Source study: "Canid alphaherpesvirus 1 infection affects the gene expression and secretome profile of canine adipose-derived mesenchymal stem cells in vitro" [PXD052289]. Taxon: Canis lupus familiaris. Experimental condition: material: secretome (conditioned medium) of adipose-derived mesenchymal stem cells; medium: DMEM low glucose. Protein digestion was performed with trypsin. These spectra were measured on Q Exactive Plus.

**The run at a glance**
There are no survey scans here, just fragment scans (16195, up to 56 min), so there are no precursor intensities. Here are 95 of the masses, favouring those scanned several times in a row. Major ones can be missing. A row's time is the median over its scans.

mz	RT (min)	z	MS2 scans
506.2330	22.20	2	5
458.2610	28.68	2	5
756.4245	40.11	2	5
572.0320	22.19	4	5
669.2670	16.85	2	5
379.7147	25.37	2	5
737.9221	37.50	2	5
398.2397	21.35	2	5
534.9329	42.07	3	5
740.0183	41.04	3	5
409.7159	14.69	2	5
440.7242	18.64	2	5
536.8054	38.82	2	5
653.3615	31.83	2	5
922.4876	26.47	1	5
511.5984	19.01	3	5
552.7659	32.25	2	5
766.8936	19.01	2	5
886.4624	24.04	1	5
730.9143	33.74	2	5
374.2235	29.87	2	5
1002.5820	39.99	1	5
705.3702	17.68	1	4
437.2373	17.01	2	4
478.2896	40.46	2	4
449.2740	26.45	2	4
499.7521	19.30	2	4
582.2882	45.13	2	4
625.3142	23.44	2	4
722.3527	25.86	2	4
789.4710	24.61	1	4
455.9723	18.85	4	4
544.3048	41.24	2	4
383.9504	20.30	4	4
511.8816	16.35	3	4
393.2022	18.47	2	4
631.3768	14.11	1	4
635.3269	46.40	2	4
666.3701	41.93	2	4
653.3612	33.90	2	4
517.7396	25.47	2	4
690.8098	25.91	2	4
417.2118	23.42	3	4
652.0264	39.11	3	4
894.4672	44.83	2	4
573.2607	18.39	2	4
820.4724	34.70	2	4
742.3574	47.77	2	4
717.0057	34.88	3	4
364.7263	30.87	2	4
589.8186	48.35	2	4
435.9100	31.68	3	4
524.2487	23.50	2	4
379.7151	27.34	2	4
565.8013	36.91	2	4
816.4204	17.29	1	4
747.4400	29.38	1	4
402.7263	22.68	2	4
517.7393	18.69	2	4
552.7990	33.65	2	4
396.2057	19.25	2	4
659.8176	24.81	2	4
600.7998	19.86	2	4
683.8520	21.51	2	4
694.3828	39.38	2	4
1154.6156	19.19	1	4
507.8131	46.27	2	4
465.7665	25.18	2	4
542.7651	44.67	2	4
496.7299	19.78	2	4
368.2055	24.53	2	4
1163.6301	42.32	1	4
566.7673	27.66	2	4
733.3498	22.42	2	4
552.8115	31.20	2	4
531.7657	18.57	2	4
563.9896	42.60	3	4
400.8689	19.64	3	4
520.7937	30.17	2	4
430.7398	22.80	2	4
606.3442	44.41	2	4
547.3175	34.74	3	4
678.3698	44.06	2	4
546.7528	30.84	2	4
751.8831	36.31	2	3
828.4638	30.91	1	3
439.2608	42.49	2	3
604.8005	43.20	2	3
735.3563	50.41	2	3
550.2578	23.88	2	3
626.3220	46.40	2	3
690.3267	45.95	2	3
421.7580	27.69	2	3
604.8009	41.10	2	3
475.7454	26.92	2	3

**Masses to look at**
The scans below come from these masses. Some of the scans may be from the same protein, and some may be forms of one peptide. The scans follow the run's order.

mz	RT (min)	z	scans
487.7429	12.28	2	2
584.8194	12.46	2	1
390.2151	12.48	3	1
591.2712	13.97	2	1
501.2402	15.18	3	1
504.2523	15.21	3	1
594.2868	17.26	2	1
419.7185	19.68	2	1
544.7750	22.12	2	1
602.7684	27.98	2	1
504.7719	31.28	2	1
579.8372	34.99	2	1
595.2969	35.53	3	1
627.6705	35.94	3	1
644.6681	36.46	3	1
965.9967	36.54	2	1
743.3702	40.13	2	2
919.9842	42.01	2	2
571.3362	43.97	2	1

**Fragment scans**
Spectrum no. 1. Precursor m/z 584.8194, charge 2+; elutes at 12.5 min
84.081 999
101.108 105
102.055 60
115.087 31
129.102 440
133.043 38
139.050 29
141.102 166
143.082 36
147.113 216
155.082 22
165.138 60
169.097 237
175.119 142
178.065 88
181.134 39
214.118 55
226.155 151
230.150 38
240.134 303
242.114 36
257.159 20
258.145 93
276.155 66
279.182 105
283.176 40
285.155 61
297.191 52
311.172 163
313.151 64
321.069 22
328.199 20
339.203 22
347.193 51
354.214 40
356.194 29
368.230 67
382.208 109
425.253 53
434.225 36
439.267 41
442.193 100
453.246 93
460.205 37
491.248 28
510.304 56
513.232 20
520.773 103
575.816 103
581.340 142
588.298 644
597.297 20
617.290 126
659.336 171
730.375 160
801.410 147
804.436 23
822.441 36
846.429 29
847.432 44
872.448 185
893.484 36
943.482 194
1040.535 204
Best match: KPAAAAAPGSAEK
Probability correct: 99%
Assignments:
84.081 K-NH3 immonium
101.108 a1
102.055 E immonium
115.087 internal AA-CO
129.102 y1-H2O
141.102 internal PA-CO
143.082 internal AA
147.113 y1
155.082 internal PG
169.097 internal PA
214.118 internal AAA
226.155 b2
240.134 internal PAA
242.114 internal PGS
258.145 y2-H2O
276.155 y2
279.182 b3-H2O
285.155 internal AAAA
297.191 b3
311.172 internal PAAA
313.151 internal APGS
347.193 y3
368.230 b4
382.208 internal PAAAA
434.225 y4
439.267 b5
442.193 internal PGSAE
453.246 internal PAAAAA
491.248 y5
510.304 b6
520.773 y12++
575.816 p-H2O++
581.340 b7
588.298 y6
659.336 y7
730.375 y8
801.410 y9
804.436 b10-H2O
822.441 b10
872.448 y10
893.484 b11
943.482 y11
1040.535 y12

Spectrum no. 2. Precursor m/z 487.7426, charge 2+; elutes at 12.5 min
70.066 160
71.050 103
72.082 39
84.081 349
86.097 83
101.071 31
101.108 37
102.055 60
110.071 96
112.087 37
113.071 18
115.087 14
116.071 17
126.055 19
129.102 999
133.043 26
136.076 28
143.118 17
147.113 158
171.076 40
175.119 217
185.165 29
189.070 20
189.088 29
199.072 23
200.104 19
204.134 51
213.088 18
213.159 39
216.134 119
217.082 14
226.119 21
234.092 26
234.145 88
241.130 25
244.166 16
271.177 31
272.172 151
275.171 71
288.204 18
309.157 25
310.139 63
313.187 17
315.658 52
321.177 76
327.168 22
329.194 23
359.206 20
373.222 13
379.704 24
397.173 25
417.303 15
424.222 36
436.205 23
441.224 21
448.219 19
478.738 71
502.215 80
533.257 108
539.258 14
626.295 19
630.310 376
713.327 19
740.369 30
Best match: ESKPPDSSK
Probability correct: 99%
Assignments:
70.066 P immonium
84.081 K-NH3 immonium
101.108 K immonium
102.055 a1
129.102 y1-H2O
147.113 y1
189.088 a2
199.072 b2-H2O
216.134 y2-H2O
217.082 b2
234.145 y2
310.139 internal PPD
313.187 internal SKP
315.658 y6++
321.177 y3
327.168 b3-H2O
379.704 y7++
397.173 internal PPDS
424.222 b4-H2O
436.205 y4
478.738 p-H2O++
533.257 y5
630.310 y6

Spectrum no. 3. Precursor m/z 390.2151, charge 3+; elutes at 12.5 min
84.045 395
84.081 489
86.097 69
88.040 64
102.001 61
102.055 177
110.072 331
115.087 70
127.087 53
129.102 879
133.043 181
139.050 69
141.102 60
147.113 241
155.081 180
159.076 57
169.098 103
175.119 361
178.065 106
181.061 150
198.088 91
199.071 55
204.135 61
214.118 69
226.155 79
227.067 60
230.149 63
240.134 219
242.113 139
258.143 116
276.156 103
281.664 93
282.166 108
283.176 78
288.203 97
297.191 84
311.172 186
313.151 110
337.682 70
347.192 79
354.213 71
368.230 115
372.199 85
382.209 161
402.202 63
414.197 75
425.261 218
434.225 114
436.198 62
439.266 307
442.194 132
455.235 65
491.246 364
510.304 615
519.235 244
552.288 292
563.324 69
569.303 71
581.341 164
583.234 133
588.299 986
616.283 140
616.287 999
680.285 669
Same neutral mass as scan 1, in a different charge state and at about the same time. The peaks in common include scan 1's b6, b7, y1, y2, y3, y4, y5 and y6.
Best match: KPAAAAAPGSAEK
Probability correct: 99%
Assignments:
84.045 E-H2O immonium
84.081 K-NH3 immonium
102.055 E immonium
129.102 y1-H2O
147.113 y1
214.118 internal AAA
226.155 b2
240.134 internal PAA
242.113 internal PGS
258.143 y2-H2O
276.156 y2
282.166 b7-H2O++
297.191 b3
311.172 internal PAAA
313.151 internal APGS
347.192 y3
368.230 b4
382.209 internal PAAAA
434.225 y4
439.266 b5
442.194 internal PGSAE
491.246 y5
510.304 b6
581.341 b7
588.299 y6

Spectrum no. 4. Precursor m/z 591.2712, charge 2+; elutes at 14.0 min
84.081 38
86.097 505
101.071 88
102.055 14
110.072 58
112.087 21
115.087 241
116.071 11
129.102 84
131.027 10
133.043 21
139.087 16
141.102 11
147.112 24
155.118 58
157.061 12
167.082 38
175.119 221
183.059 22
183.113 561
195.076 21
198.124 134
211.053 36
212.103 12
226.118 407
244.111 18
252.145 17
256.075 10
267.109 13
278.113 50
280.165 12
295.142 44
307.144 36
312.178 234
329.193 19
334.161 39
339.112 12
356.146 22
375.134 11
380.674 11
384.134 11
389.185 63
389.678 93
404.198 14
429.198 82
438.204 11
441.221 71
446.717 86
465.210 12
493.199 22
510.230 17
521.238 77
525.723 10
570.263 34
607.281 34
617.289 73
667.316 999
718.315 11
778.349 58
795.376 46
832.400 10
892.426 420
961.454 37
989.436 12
Best match: not identified

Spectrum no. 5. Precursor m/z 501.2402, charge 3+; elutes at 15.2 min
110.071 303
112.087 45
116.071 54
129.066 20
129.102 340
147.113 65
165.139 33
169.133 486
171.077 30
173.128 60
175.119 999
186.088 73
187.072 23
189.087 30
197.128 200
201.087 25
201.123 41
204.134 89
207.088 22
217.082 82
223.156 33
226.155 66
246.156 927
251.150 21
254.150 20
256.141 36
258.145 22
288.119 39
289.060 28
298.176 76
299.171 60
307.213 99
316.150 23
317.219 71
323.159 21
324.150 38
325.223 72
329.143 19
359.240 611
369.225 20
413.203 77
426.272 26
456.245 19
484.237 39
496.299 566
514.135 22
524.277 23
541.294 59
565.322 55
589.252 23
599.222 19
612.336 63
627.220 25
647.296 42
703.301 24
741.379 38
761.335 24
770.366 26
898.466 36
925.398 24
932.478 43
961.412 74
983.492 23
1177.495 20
Best match: KPVTDAENC[Trioxidation]HLAR
Probability correct: 90%
Assignments:
110.071 H immonium
112.087 R-NH3 immonium
169.133 internal PV-CO
173.128 internal VT-CO
175.119 y1
187.072 internal DA
189.087 internal TD-CO
197.128 internal PV
201.087 internal AE
201.123 internal VT
217.082 internal TD
223.156 internal HL-CO
226.155 b2
246.156 y2
251.150 internal HL
288.119 internal TDA
289.060 internal C[Trioxidation]H
298.176 internal PVT
307.213 b3-H2O
316.150 internal VTD
324.150 y5++
325.223 b3
359.240 y3
413.203 internal PVTD
426.272 b4
484.237 internal PVTDA
496.299 y4
524.277 b5-NH3
541.294 b5
589.252 y10++
612.336 b6
647.296 y5
741.379 b7
761.335 y6
961.412 y8
1177.495 y10

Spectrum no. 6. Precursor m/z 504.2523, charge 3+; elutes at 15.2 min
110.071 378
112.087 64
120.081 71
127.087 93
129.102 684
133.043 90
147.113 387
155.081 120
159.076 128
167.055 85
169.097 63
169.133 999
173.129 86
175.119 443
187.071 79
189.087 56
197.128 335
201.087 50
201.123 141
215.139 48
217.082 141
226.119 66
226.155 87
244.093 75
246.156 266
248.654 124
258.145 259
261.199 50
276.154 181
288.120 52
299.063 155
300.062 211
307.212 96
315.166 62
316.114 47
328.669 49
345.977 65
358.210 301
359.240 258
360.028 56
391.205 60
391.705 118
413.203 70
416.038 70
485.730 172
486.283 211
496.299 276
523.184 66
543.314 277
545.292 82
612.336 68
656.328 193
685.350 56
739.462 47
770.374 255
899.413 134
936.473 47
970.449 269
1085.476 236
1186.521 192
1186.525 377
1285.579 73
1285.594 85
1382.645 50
Compared with scan 5, the neutral mass is about 9.04 Da heavier. The peaks in common include that scan's b2, b6, y1, y2, y3 and y4. Shifted by that mass, divided by the ion's charge: that scan's y5 to 656.328, y5++ to 328.669, y6 to 770.374, y8 to 970.449, y10 to 1186.525.
Best match: KPVTDAENC[Carbamidomethyl]HLAR
Probability correct: 99%
Assignments:
110.071 H immonium
112.087 R-NH3 immonium
133.043 C(cam) immonium
175.119 y1
226.155 b2
246.156 y2
248.654 y4++
288.120 internal TDA
307.212 b3-H2O
316.114 internal DAE
328.669 y5++
359.240 y3
413.203 internal PVTD
485.730 y8++
496.299 y4
612.336 b6
656.328 y5
770.374 y6
899.413 y7
970.449 y8
1085.476 y9
1186.525 y10
1285.594 y11
1382.645 y12

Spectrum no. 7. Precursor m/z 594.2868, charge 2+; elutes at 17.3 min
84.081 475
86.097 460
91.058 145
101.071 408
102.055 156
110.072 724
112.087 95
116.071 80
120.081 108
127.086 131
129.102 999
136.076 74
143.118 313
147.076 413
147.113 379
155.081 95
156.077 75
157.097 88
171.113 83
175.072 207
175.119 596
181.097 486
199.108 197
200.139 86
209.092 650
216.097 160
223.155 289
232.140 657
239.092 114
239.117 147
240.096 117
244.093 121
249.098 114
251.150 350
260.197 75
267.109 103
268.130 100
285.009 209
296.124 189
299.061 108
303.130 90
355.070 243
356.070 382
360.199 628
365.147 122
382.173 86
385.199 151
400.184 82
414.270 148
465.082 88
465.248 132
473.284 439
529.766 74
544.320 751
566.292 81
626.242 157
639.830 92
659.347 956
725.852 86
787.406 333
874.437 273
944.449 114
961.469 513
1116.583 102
Best match: EPSSQDALQGR
Probability correct: 99%
Assignments:
86.097 L/I immonium
101.071 Q immonium
102.055 a1
112.087 R-NH3 immonium
147.076 internal SS-CO
175.072 internal SS
175.119 y1
199.108 a2
209.092 b2-H2O
216.097 internal SQ
232.140 y2
244.093 internal QD
296.124 b3-H2O
303.130 internal SSQ
360.199 y3
385.199 y7-H2O++
400.184 internal PSSQ
473.284 y4
529.766 y10++
544.320 y5
626.242 b6-H2O
659.347 y6
787.406 y7
874.437 y8
944.449 y9-NH3
961.469 y9

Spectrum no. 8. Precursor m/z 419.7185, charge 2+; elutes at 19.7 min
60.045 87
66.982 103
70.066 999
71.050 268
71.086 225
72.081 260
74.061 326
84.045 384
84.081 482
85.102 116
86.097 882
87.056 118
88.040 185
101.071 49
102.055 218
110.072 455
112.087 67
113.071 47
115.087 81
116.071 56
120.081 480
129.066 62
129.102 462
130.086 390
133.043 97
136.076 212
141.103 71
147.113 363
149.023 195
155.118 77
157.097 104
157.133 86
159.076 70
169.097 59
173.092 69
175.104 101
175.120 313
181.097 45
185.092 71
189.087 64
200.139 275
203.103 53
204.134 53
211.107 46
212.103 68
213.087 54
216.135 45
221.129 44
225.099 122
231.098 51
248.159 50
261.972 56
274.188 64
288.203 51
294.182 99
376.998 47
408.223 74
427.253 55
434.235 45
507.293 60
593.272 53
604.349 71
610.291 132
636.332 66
Best match: TTEVNFK
Probability correct: 99%
Assignments:
72.081 V immonium
74.061 a1
84.045 E-H2O immonium
84.081 K-NH3 immonium
87.056 N immonium
102.055 E immonium
120.081 F immonium
129.102 y1-H2O
130.086 y1-NH3
147.113 y1
185.092 b2-H2O
203.103 b2
294.182 y2
408.223 y3
507.293 y4
636.332 y5

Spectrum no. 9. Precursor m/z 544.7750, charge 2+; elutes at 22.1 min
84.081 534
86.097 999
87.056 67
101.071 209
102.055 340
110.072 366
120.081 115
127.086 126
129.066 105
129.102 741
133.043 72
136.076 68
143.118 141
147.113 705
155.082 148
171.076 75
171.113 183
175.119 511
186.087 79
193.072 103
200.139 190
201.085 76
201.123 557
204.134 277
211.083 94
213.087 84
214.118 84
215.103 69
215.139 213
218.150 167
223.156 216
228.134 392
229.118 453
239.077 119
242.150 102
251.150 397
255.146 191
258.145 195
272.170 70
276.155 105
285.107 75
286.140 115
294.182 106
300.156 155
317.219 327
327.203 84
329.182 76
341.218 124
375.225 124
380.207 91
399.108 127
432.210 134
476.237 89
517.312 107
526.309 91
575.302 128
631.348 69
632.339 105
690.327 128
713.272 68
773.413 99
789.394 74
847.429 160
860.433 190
Best match: VEAVDVEEAK
Probability correct: 99%
Assignments:
84.081 K-NH3 immonium
102.055 E immonium
129.102 y1-H2O
147.113 y1
200.139 y2-H2O
201.123 a2
218.150 y2
229.118 b2
286.140 internal AVD
300.156 b3
329.182 y3-H2O
476.237 y4
575.302 y5
690.327 y6
789.394 y7
860.433 y8

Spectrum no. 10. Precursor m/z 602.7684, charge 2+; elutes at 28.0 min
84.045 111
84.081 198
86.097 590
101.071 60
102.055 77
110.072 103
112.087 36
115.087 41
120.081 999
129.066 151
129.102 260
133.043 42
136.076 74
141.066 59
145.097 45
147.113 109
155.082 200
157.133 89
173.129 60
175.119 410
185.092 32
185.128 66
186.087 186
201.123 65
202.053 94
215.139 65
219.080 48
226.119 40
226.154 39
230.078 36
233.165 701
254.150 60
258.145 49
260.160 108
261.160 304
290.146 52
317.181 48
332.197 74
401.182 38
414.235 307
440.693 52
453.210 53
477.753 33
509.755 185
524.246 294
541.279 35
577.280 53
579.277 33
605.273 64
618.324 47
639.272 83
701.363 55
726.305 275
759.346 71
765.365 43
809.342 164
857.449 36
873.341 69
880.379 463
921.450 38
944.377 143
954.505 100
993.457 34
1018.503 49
Best match: FLAM[Oxidation]SDAYDR
Probability correct: 99%
Assignments:
86.097 L/I immonium
112.087 R-NH3 immonium
120.081 F immonium
136.076 Y immonium
157.133 internal LA-CO
175.119 y1
185.128 internal LA
219.080 internal AM[Oxidation]
233.165 a2
261.160 b2
290.146 y2
332.197 b3
453.210 y3
524.246 y4
639.272 y5
726.305 y6
809.342 y7-CH4SO
873.341 y7
880.379 y8-CH4SO
944.377 y8
993.457 y9-CH4SO

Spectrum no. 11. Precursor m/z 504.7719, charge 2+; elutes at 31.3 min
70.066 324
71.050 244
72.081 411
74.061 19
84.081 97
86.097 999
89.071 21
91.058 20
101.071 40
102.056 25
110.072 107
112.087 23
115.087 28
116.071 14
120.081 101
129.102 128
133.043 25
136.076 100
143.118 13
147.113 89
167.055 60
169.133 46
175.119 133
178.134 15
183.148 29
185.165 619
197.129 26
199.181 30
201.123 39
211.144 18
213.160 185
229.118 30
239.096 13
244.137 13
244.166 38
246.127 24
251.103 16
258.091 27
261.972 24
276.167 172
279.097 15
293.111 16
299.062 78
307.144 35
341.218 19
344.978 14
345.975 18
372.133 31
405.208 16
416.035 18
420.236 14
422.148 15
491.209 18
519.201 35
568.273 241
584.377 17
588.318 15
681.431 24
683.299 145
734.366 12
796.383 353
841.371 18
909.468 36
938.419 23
Best match: VILDYETR
Probability correct: 99%
Assignments:
72.081 V immonium
74.061 T immonium
86.097 L/I immonium
102.056 E immonium
112.087 R-NH3 immonium
136.076 Y immonium
175.119 y1
185.165 a2
201.123 internal LD-CO
213.160 b2
229.118 internal LD
251.103 internal DY-CO
276.167 y2
279.097 internal DY
293.111 internal YE
405.208 y3
568.273 y4
683.299 y5
796.383 y6
909.468 y7

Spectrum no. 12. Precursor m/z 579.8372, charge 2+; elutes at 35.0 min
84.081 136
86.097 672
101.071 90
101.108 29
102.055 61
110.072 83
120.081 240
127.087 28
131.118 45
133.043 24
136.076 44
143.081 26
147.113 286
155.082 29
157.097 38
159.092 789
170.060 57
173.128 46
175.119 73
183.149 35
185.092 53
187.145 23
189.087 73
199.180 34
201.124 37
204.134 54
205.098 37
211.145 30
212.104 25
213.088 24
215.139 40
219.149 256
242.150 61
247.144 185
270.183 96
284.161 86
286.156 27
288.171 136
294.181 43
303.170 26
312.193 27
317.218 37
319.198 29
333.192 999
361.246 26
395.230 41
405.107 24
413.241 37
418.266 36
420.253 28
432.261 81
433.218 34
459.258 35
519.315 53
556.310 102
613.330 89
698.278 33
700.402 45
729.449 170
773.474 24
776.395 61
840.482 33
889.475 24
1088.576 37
Best match: TSLQPITTLGK
Probability correct: 99%
Assignments:
84.081 K-NH3 immonium
86.097 L/I immonium
101.071 Q immonium
101.108 K immonium
147.113 y1
189.087 b2
204.134 y2
284.161 b3-H2O
294.181 internal PIT-H2O
312.193 internal PIT
317.218 y3
413.241 internal PITT
418.266 y4
420.253 y8-H2O++
519.315 y5
729.449 y7
840.482 y8-NH3

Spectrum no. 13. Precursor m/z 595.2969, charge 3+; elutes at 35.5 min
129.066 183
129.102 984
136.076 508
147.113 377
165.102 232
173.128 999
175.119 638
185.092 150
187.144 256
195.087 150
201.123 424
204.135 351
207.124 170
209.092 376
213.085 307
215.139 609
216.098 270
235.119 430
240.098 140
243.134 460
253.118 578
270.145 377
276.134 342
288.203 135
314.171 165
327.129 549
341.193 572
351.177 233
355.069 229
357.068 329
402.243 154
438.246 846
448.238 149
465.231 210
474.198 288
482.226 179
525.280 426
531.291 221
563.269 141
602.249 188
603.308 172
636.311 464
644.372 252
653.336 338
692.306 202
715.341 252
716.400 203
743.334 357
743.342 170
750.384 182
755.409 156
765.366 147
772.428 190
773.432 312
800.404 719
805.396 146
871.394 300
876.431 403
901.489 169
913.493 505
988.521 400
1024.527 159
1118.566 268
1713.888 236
Best match: [Delta:H(2)C(2)]-DKPDNFQLFQSPHGK
Probability correct: 85%
Could also be: something unlisted (15%)
Assignments:
129.102 y1-H2O
147.113 y1
204.135 y2
253.118 b2-NH3
270.145 b2
327.129 internal PDN
341.193 y3
438.246 y4
448.238 y8-H2O++
474.198 internal PDNF
482.226 b4
525.280 y5
636.311 y6-NH3
653.336 y6
715.341 a6
743.334 b6
800.404 y7
871.394 b7
913.493 y8
1024.527 y9-NH3

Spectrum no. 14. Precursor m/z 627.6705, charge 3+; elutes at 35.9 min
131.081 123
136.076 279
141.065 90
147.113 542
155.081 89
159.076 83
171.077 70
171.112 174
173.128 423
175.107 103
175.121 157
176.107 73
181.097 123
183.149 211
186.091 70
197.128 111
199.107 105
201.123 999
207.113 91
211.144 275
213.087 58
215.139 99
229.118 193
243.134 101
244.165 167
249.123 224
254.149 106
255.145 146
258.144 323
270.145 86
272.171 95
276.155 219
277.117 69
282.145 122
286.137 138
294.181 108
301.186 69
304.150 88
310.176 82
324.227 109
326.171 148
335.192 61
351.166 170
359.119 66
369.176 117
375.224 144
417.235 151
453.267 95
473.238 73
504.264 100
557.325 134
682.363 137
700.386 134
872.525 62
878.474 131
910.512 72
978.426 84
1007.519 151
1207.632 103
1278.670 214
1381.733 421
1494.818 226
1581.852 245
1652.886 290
Best match: EVASLEGERPLPVEVEK
Probability correct: 99%
Assignments:
131.081 internal AS-CO
141.065 internal AS-H2O
147.113 y1
159.076 internal AS
171.112 internal VA
183.149 internal PL-CO
197.128 internal PV
201.123 a2
211.144 internal PL
215.139 internal LE-CO
229.118 b2
243.134 internal LE
258.144 y2-H2O
276.155 y2
282.145 b3-H2O
326.171 internal PVE
369.176 b4-H2O
375.224 y3
504.264 y4
682.363 y12-H2O++
700.386 y6
1278.670 b12
1381.733 y12
1494.818 y13
1581.852 y14
1652.886 y15

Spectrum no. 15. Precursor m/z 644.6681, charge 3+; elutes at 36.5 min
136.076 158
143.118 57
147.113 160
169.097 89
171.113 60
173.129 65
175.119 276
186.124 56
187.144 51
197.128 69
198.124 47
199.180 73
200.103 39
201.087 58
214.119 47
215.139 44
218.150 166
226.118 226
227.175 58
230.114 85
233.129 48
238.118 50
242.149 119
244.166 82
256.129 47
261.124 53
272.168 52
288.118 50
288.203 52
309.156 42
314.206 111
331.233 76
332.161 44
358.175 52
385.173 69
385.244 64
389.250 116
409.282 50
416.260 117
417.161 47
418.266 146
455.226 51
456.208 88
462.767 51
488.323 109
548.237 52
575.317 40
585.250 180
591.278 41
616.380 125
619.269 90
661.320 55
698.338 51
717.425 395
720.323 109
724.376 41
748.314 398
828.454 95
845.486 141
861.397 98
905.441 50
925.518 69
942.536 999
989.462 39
Best match: YPASEAEIQPQTQVTLR isolated at M+1
Probability correct: 99%
Assignments:
136.076 Y immonium
169.097 internal PA
175.119 y1
186.124 y3-H2O++
187.144 internal TL-CO
197.128 internal TL-H2O
198.124 internal QP-CO
201.087 internal EA
215.139 internal TL
226.118 internal QP
230.114 internal QT
233.129 a2
238.118 internal PAS-H2O
242.149 internal IQ
256.129 internal PAS
261.124 b2
288.118 internal ASE
288.203 y2
314.206 internal VTL
332.161 b3
358.175 internal QTQ
385.173 internal PASE
389.250 y3
417.161 internal SEAE
455.226 internal QPQT
456.208 internal PASEA
462.767 y8-H2O++
488.323 y4
548.237 b5
585.250 internal PASEAE
591.278 a6
616.380 y5
619.269 b6
717.425 y6
720.323 a7
748.314 b7
828.454 y7-NH3
845.486 y7
861.397 b8
925.518 y8-NH3
942.536 y8
989.462 b9

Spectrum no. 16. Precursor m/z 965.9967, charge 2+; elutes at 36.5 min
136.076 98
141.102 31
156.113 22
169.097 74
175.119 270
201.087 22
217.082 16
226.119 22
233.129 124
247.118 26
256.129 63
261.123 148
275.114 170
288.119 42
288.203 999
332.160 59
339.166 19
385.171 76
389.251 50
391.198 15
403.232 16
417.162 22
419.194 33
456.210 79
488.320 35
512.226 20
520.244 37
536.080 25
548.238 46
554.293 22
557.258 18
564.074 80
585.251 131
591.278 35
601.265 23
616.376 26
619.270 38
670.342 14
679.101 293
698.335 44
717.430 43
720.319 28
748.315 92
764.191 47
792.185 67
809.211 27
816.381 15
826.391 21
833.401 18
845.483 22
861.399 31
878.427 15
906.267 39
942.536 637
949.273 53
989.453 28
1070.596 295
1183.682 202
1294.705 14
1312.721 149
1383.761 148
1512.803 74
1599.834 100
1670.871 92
Best match: YPASEAEIQPQTQVTLR
Probability correct: 99%
Assignments:
136.076 Y immonium
141.102 internal PA-CO
169.097 internal PA
175.119 y1
201.087 internal EA
217.082 internal SE
226.119 internal QP
233.129 a2
256.129 internal PAS
261.123 b2
288.119 internal ASE
288.203 y2
332.160 b3
385.171 internal PASE
389.251 y3
391.198 a4
417.162 internal SEAE
419.194 b4
456.210 internal PASEA
488.320 y4
520.244 a5
548.238 b5
554.293 internal PQTQV
585.251 internal PASEAE
591.278 a6
601.265 b6-H2O
616.376 y5
619.270 b6
717.430 y6
720.319 a7
748.315 b7
833.401 a8
845.483 y7
861.399 b8
942.536 y8
989.453 b9
1070.596 y9
1183.682 y10
1294.705 y11-H2O
1312.721 y11
1383.761 y12
1512.803 y13
1599.834 y14
1670.871 y15

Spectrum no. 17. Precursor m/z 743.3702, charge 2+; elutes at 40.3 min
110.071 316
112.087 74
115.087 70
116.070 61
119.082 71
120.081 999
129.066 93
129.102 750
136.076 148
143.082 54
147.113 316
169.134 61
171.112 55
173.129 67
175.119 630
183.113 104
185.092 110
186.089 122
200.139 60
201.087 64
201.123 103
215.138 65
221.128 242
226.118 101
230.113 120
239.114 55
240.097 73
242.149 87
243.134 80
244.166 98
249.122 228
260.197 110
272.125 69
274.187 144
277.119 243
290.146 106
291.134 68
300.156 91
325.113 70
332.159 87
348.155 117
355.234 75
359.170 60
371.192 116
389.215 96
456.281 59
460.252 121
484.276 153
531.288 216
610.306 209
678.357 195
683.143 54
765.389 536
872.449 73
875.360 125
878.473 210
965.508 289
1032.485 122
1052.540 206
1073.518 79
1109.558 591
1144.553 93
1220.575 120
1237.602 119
Best match: FTQGSSLSFAAVDR
Probability correct: 99%
Assignments:
112.087 R-NH3 immonium
115.087 internal AA-CO
120.081 F immonium
143.082 internal AA
171.112 internal AV
173.129 internal SL-CO
175.119 y1
183.113 internal SL-H2O
186.089 internal QG
201.123 internal SL
221.128 a2
230.113 internal TQ
242.149 internal AAV
249.122 b2
290.146 y2
359.170 b3-H2O
389.215 y3
460.252 y4
531.288 y5
610.306 y12-H2O++
678.357 y6
765.389 y7
878.473 y8
965.508 y9
1052.540 y10
1109.558 y11

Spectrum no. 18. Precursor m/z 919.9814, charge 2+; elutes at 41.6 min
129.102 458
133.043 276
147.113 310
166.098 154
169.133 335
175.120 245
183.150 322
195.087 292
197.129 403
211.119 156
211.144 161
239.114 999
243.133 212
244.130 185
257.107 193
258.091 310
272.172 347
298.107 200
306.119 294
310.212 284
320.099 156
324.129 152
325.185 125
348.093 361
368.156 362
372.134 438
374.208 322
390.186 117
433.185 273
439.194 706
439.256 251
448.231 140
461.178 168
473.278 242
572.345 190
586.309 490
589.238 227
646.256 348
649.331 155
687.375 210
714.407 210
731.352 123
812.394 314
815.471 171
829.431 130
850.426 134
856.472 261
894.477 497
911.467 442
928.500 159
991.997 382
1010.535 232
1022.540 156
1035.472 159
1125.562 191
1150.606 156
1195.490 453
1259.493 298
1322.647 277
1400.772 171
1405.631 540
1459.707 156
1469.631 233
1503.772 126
Best match: HTEAPLYVVDKPVLEE
Probability correct: 99%
Assignments:
211.119 a2
239.114 b2
310.212 internal PVL
368.156 b3
374.208 internal PLY
390.186 y3
439.194 b4
439.256 internal PVLE
473.278 internal PLYV
572.345 internal PLYVV
586.309 y5
649.331 b6
687.375 internal PLYVVD
714.407 y6
812.394 b7
829.431 y7
911.467 b8
928.500 y8
1010.535 b9
1125.562 b10
1400.772 y12

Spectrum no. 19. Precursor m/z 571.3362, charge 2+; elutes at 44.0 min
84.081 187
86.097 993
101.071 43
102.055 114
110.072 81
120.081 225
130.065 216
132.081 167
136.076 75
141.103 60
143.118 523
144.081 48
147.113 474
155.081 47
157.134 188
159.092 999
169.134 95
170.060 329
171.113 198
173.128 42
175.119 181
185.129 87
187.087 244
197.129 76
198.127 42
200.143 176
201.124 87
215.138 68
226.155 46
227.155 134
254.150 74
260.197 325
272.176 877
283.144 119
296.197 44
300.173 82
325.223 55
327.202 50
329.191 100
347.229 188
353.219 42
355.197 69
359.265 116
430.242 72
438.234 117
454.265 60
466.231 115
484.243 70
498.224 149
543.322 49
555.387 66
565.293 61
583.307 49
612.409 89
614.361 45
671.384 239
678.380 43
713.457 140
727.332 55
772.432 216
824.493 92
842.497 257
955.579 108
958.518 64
Best match: WIETGPVVLK
Probability correct: 99%
Assignments:
84.081 K-NH3 immonium
86.097 L/I immonium
102.055 E immonium
147.113 y1
155.081 internal GP
159.092 W immonium
169.134 internal PV-CO
197.129 internal PV
254.150 internal GPV
260.197 y2
272.176 a2
296.197 internal PVV
300.173 b2
353.219 internal GPVV
355.197 internal TGPV
359.265 y3
555.387 y5
612.409 y6
713.457 y7
824.493 y8-H2O
842.497 y8
955.579 y9

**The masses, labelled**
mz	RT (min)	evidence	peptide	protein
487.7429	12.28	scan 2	ESKPPDSSK	TF of Bos taurus, a contaminant
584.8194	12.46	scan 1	KPAAAAAPGSAEK	SERPINH1
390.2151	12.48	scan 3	KPAAAAAPGSAEK	SERPINH1
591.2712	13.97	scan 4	no label	-
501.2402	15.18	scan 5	KPVTDAENC[Trioxidation]HLAR	TF of Bos taurus, a contaminant
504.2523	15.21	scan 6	KPVTDAENC[Carbamidomethyl]HLAR	TF of Bos taurus, a contaminant
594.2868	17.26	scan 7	EPSSQDALQGR	PTK7
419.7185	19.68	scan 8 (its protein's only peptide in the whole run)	TTEVNFK	CRABP2 (rests on one peptide)
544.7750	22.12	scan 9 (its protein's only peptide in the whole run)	VEAVDVEEAK	MCM4 (rests on one peptide)
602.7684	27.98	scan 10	FLAM[Oxidation]SDAYDR	PNP
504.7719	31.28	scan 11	VILDYETR	PNP
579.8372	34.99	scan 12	TSLQPITTLGK	PTK7
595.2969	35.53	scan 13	[Delta:H(2)C(2)]-DKPDNFQLFQSPHGK	TF of Bos taurus, a contaminant
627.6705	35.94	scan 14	EVASLEGERPLPVEVEK	PWWP domain-containing protein (A0A8C0Z1L4)
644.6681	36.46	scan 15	YPASEAEIQPQTQVTLR isolated at M+1	PTK7
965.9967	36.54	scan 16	YPASEAEIQPQTQVTLR	PTK7
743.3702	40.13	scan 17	FTQGSSLSFAAVDR	PTK7
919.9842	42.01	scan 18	HTEAPLYVVDKPVLEE	PTK7
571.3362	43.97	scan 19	WIETGPVVLK	PTK7

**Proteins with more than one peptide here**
- Scans 2, 5, 6 and 13: 3 peptides of Serotransferrin (TF, Q29443, Bos taurus), a common contaminant. These scans cover residues 300-314, 351-359 and 595-607 of its 704 residues.
- Scans 7, 12, 15, 16, 17, 18 and 19: 6 peptides of Inactive tyrosine-protein kinase 7 (PTK7, A0A8C0QD72). These scans cover residues 37-47, 79-92, 123-149, 674-689 and 794-804 of its 1070 residues.
- Scans 10 and 11: 2 peptides of Purine nucleoside phosphorylase (PNP, A0A8C0MLT7). These scans cover residues 160-169 and 246-253 of its 290 residues.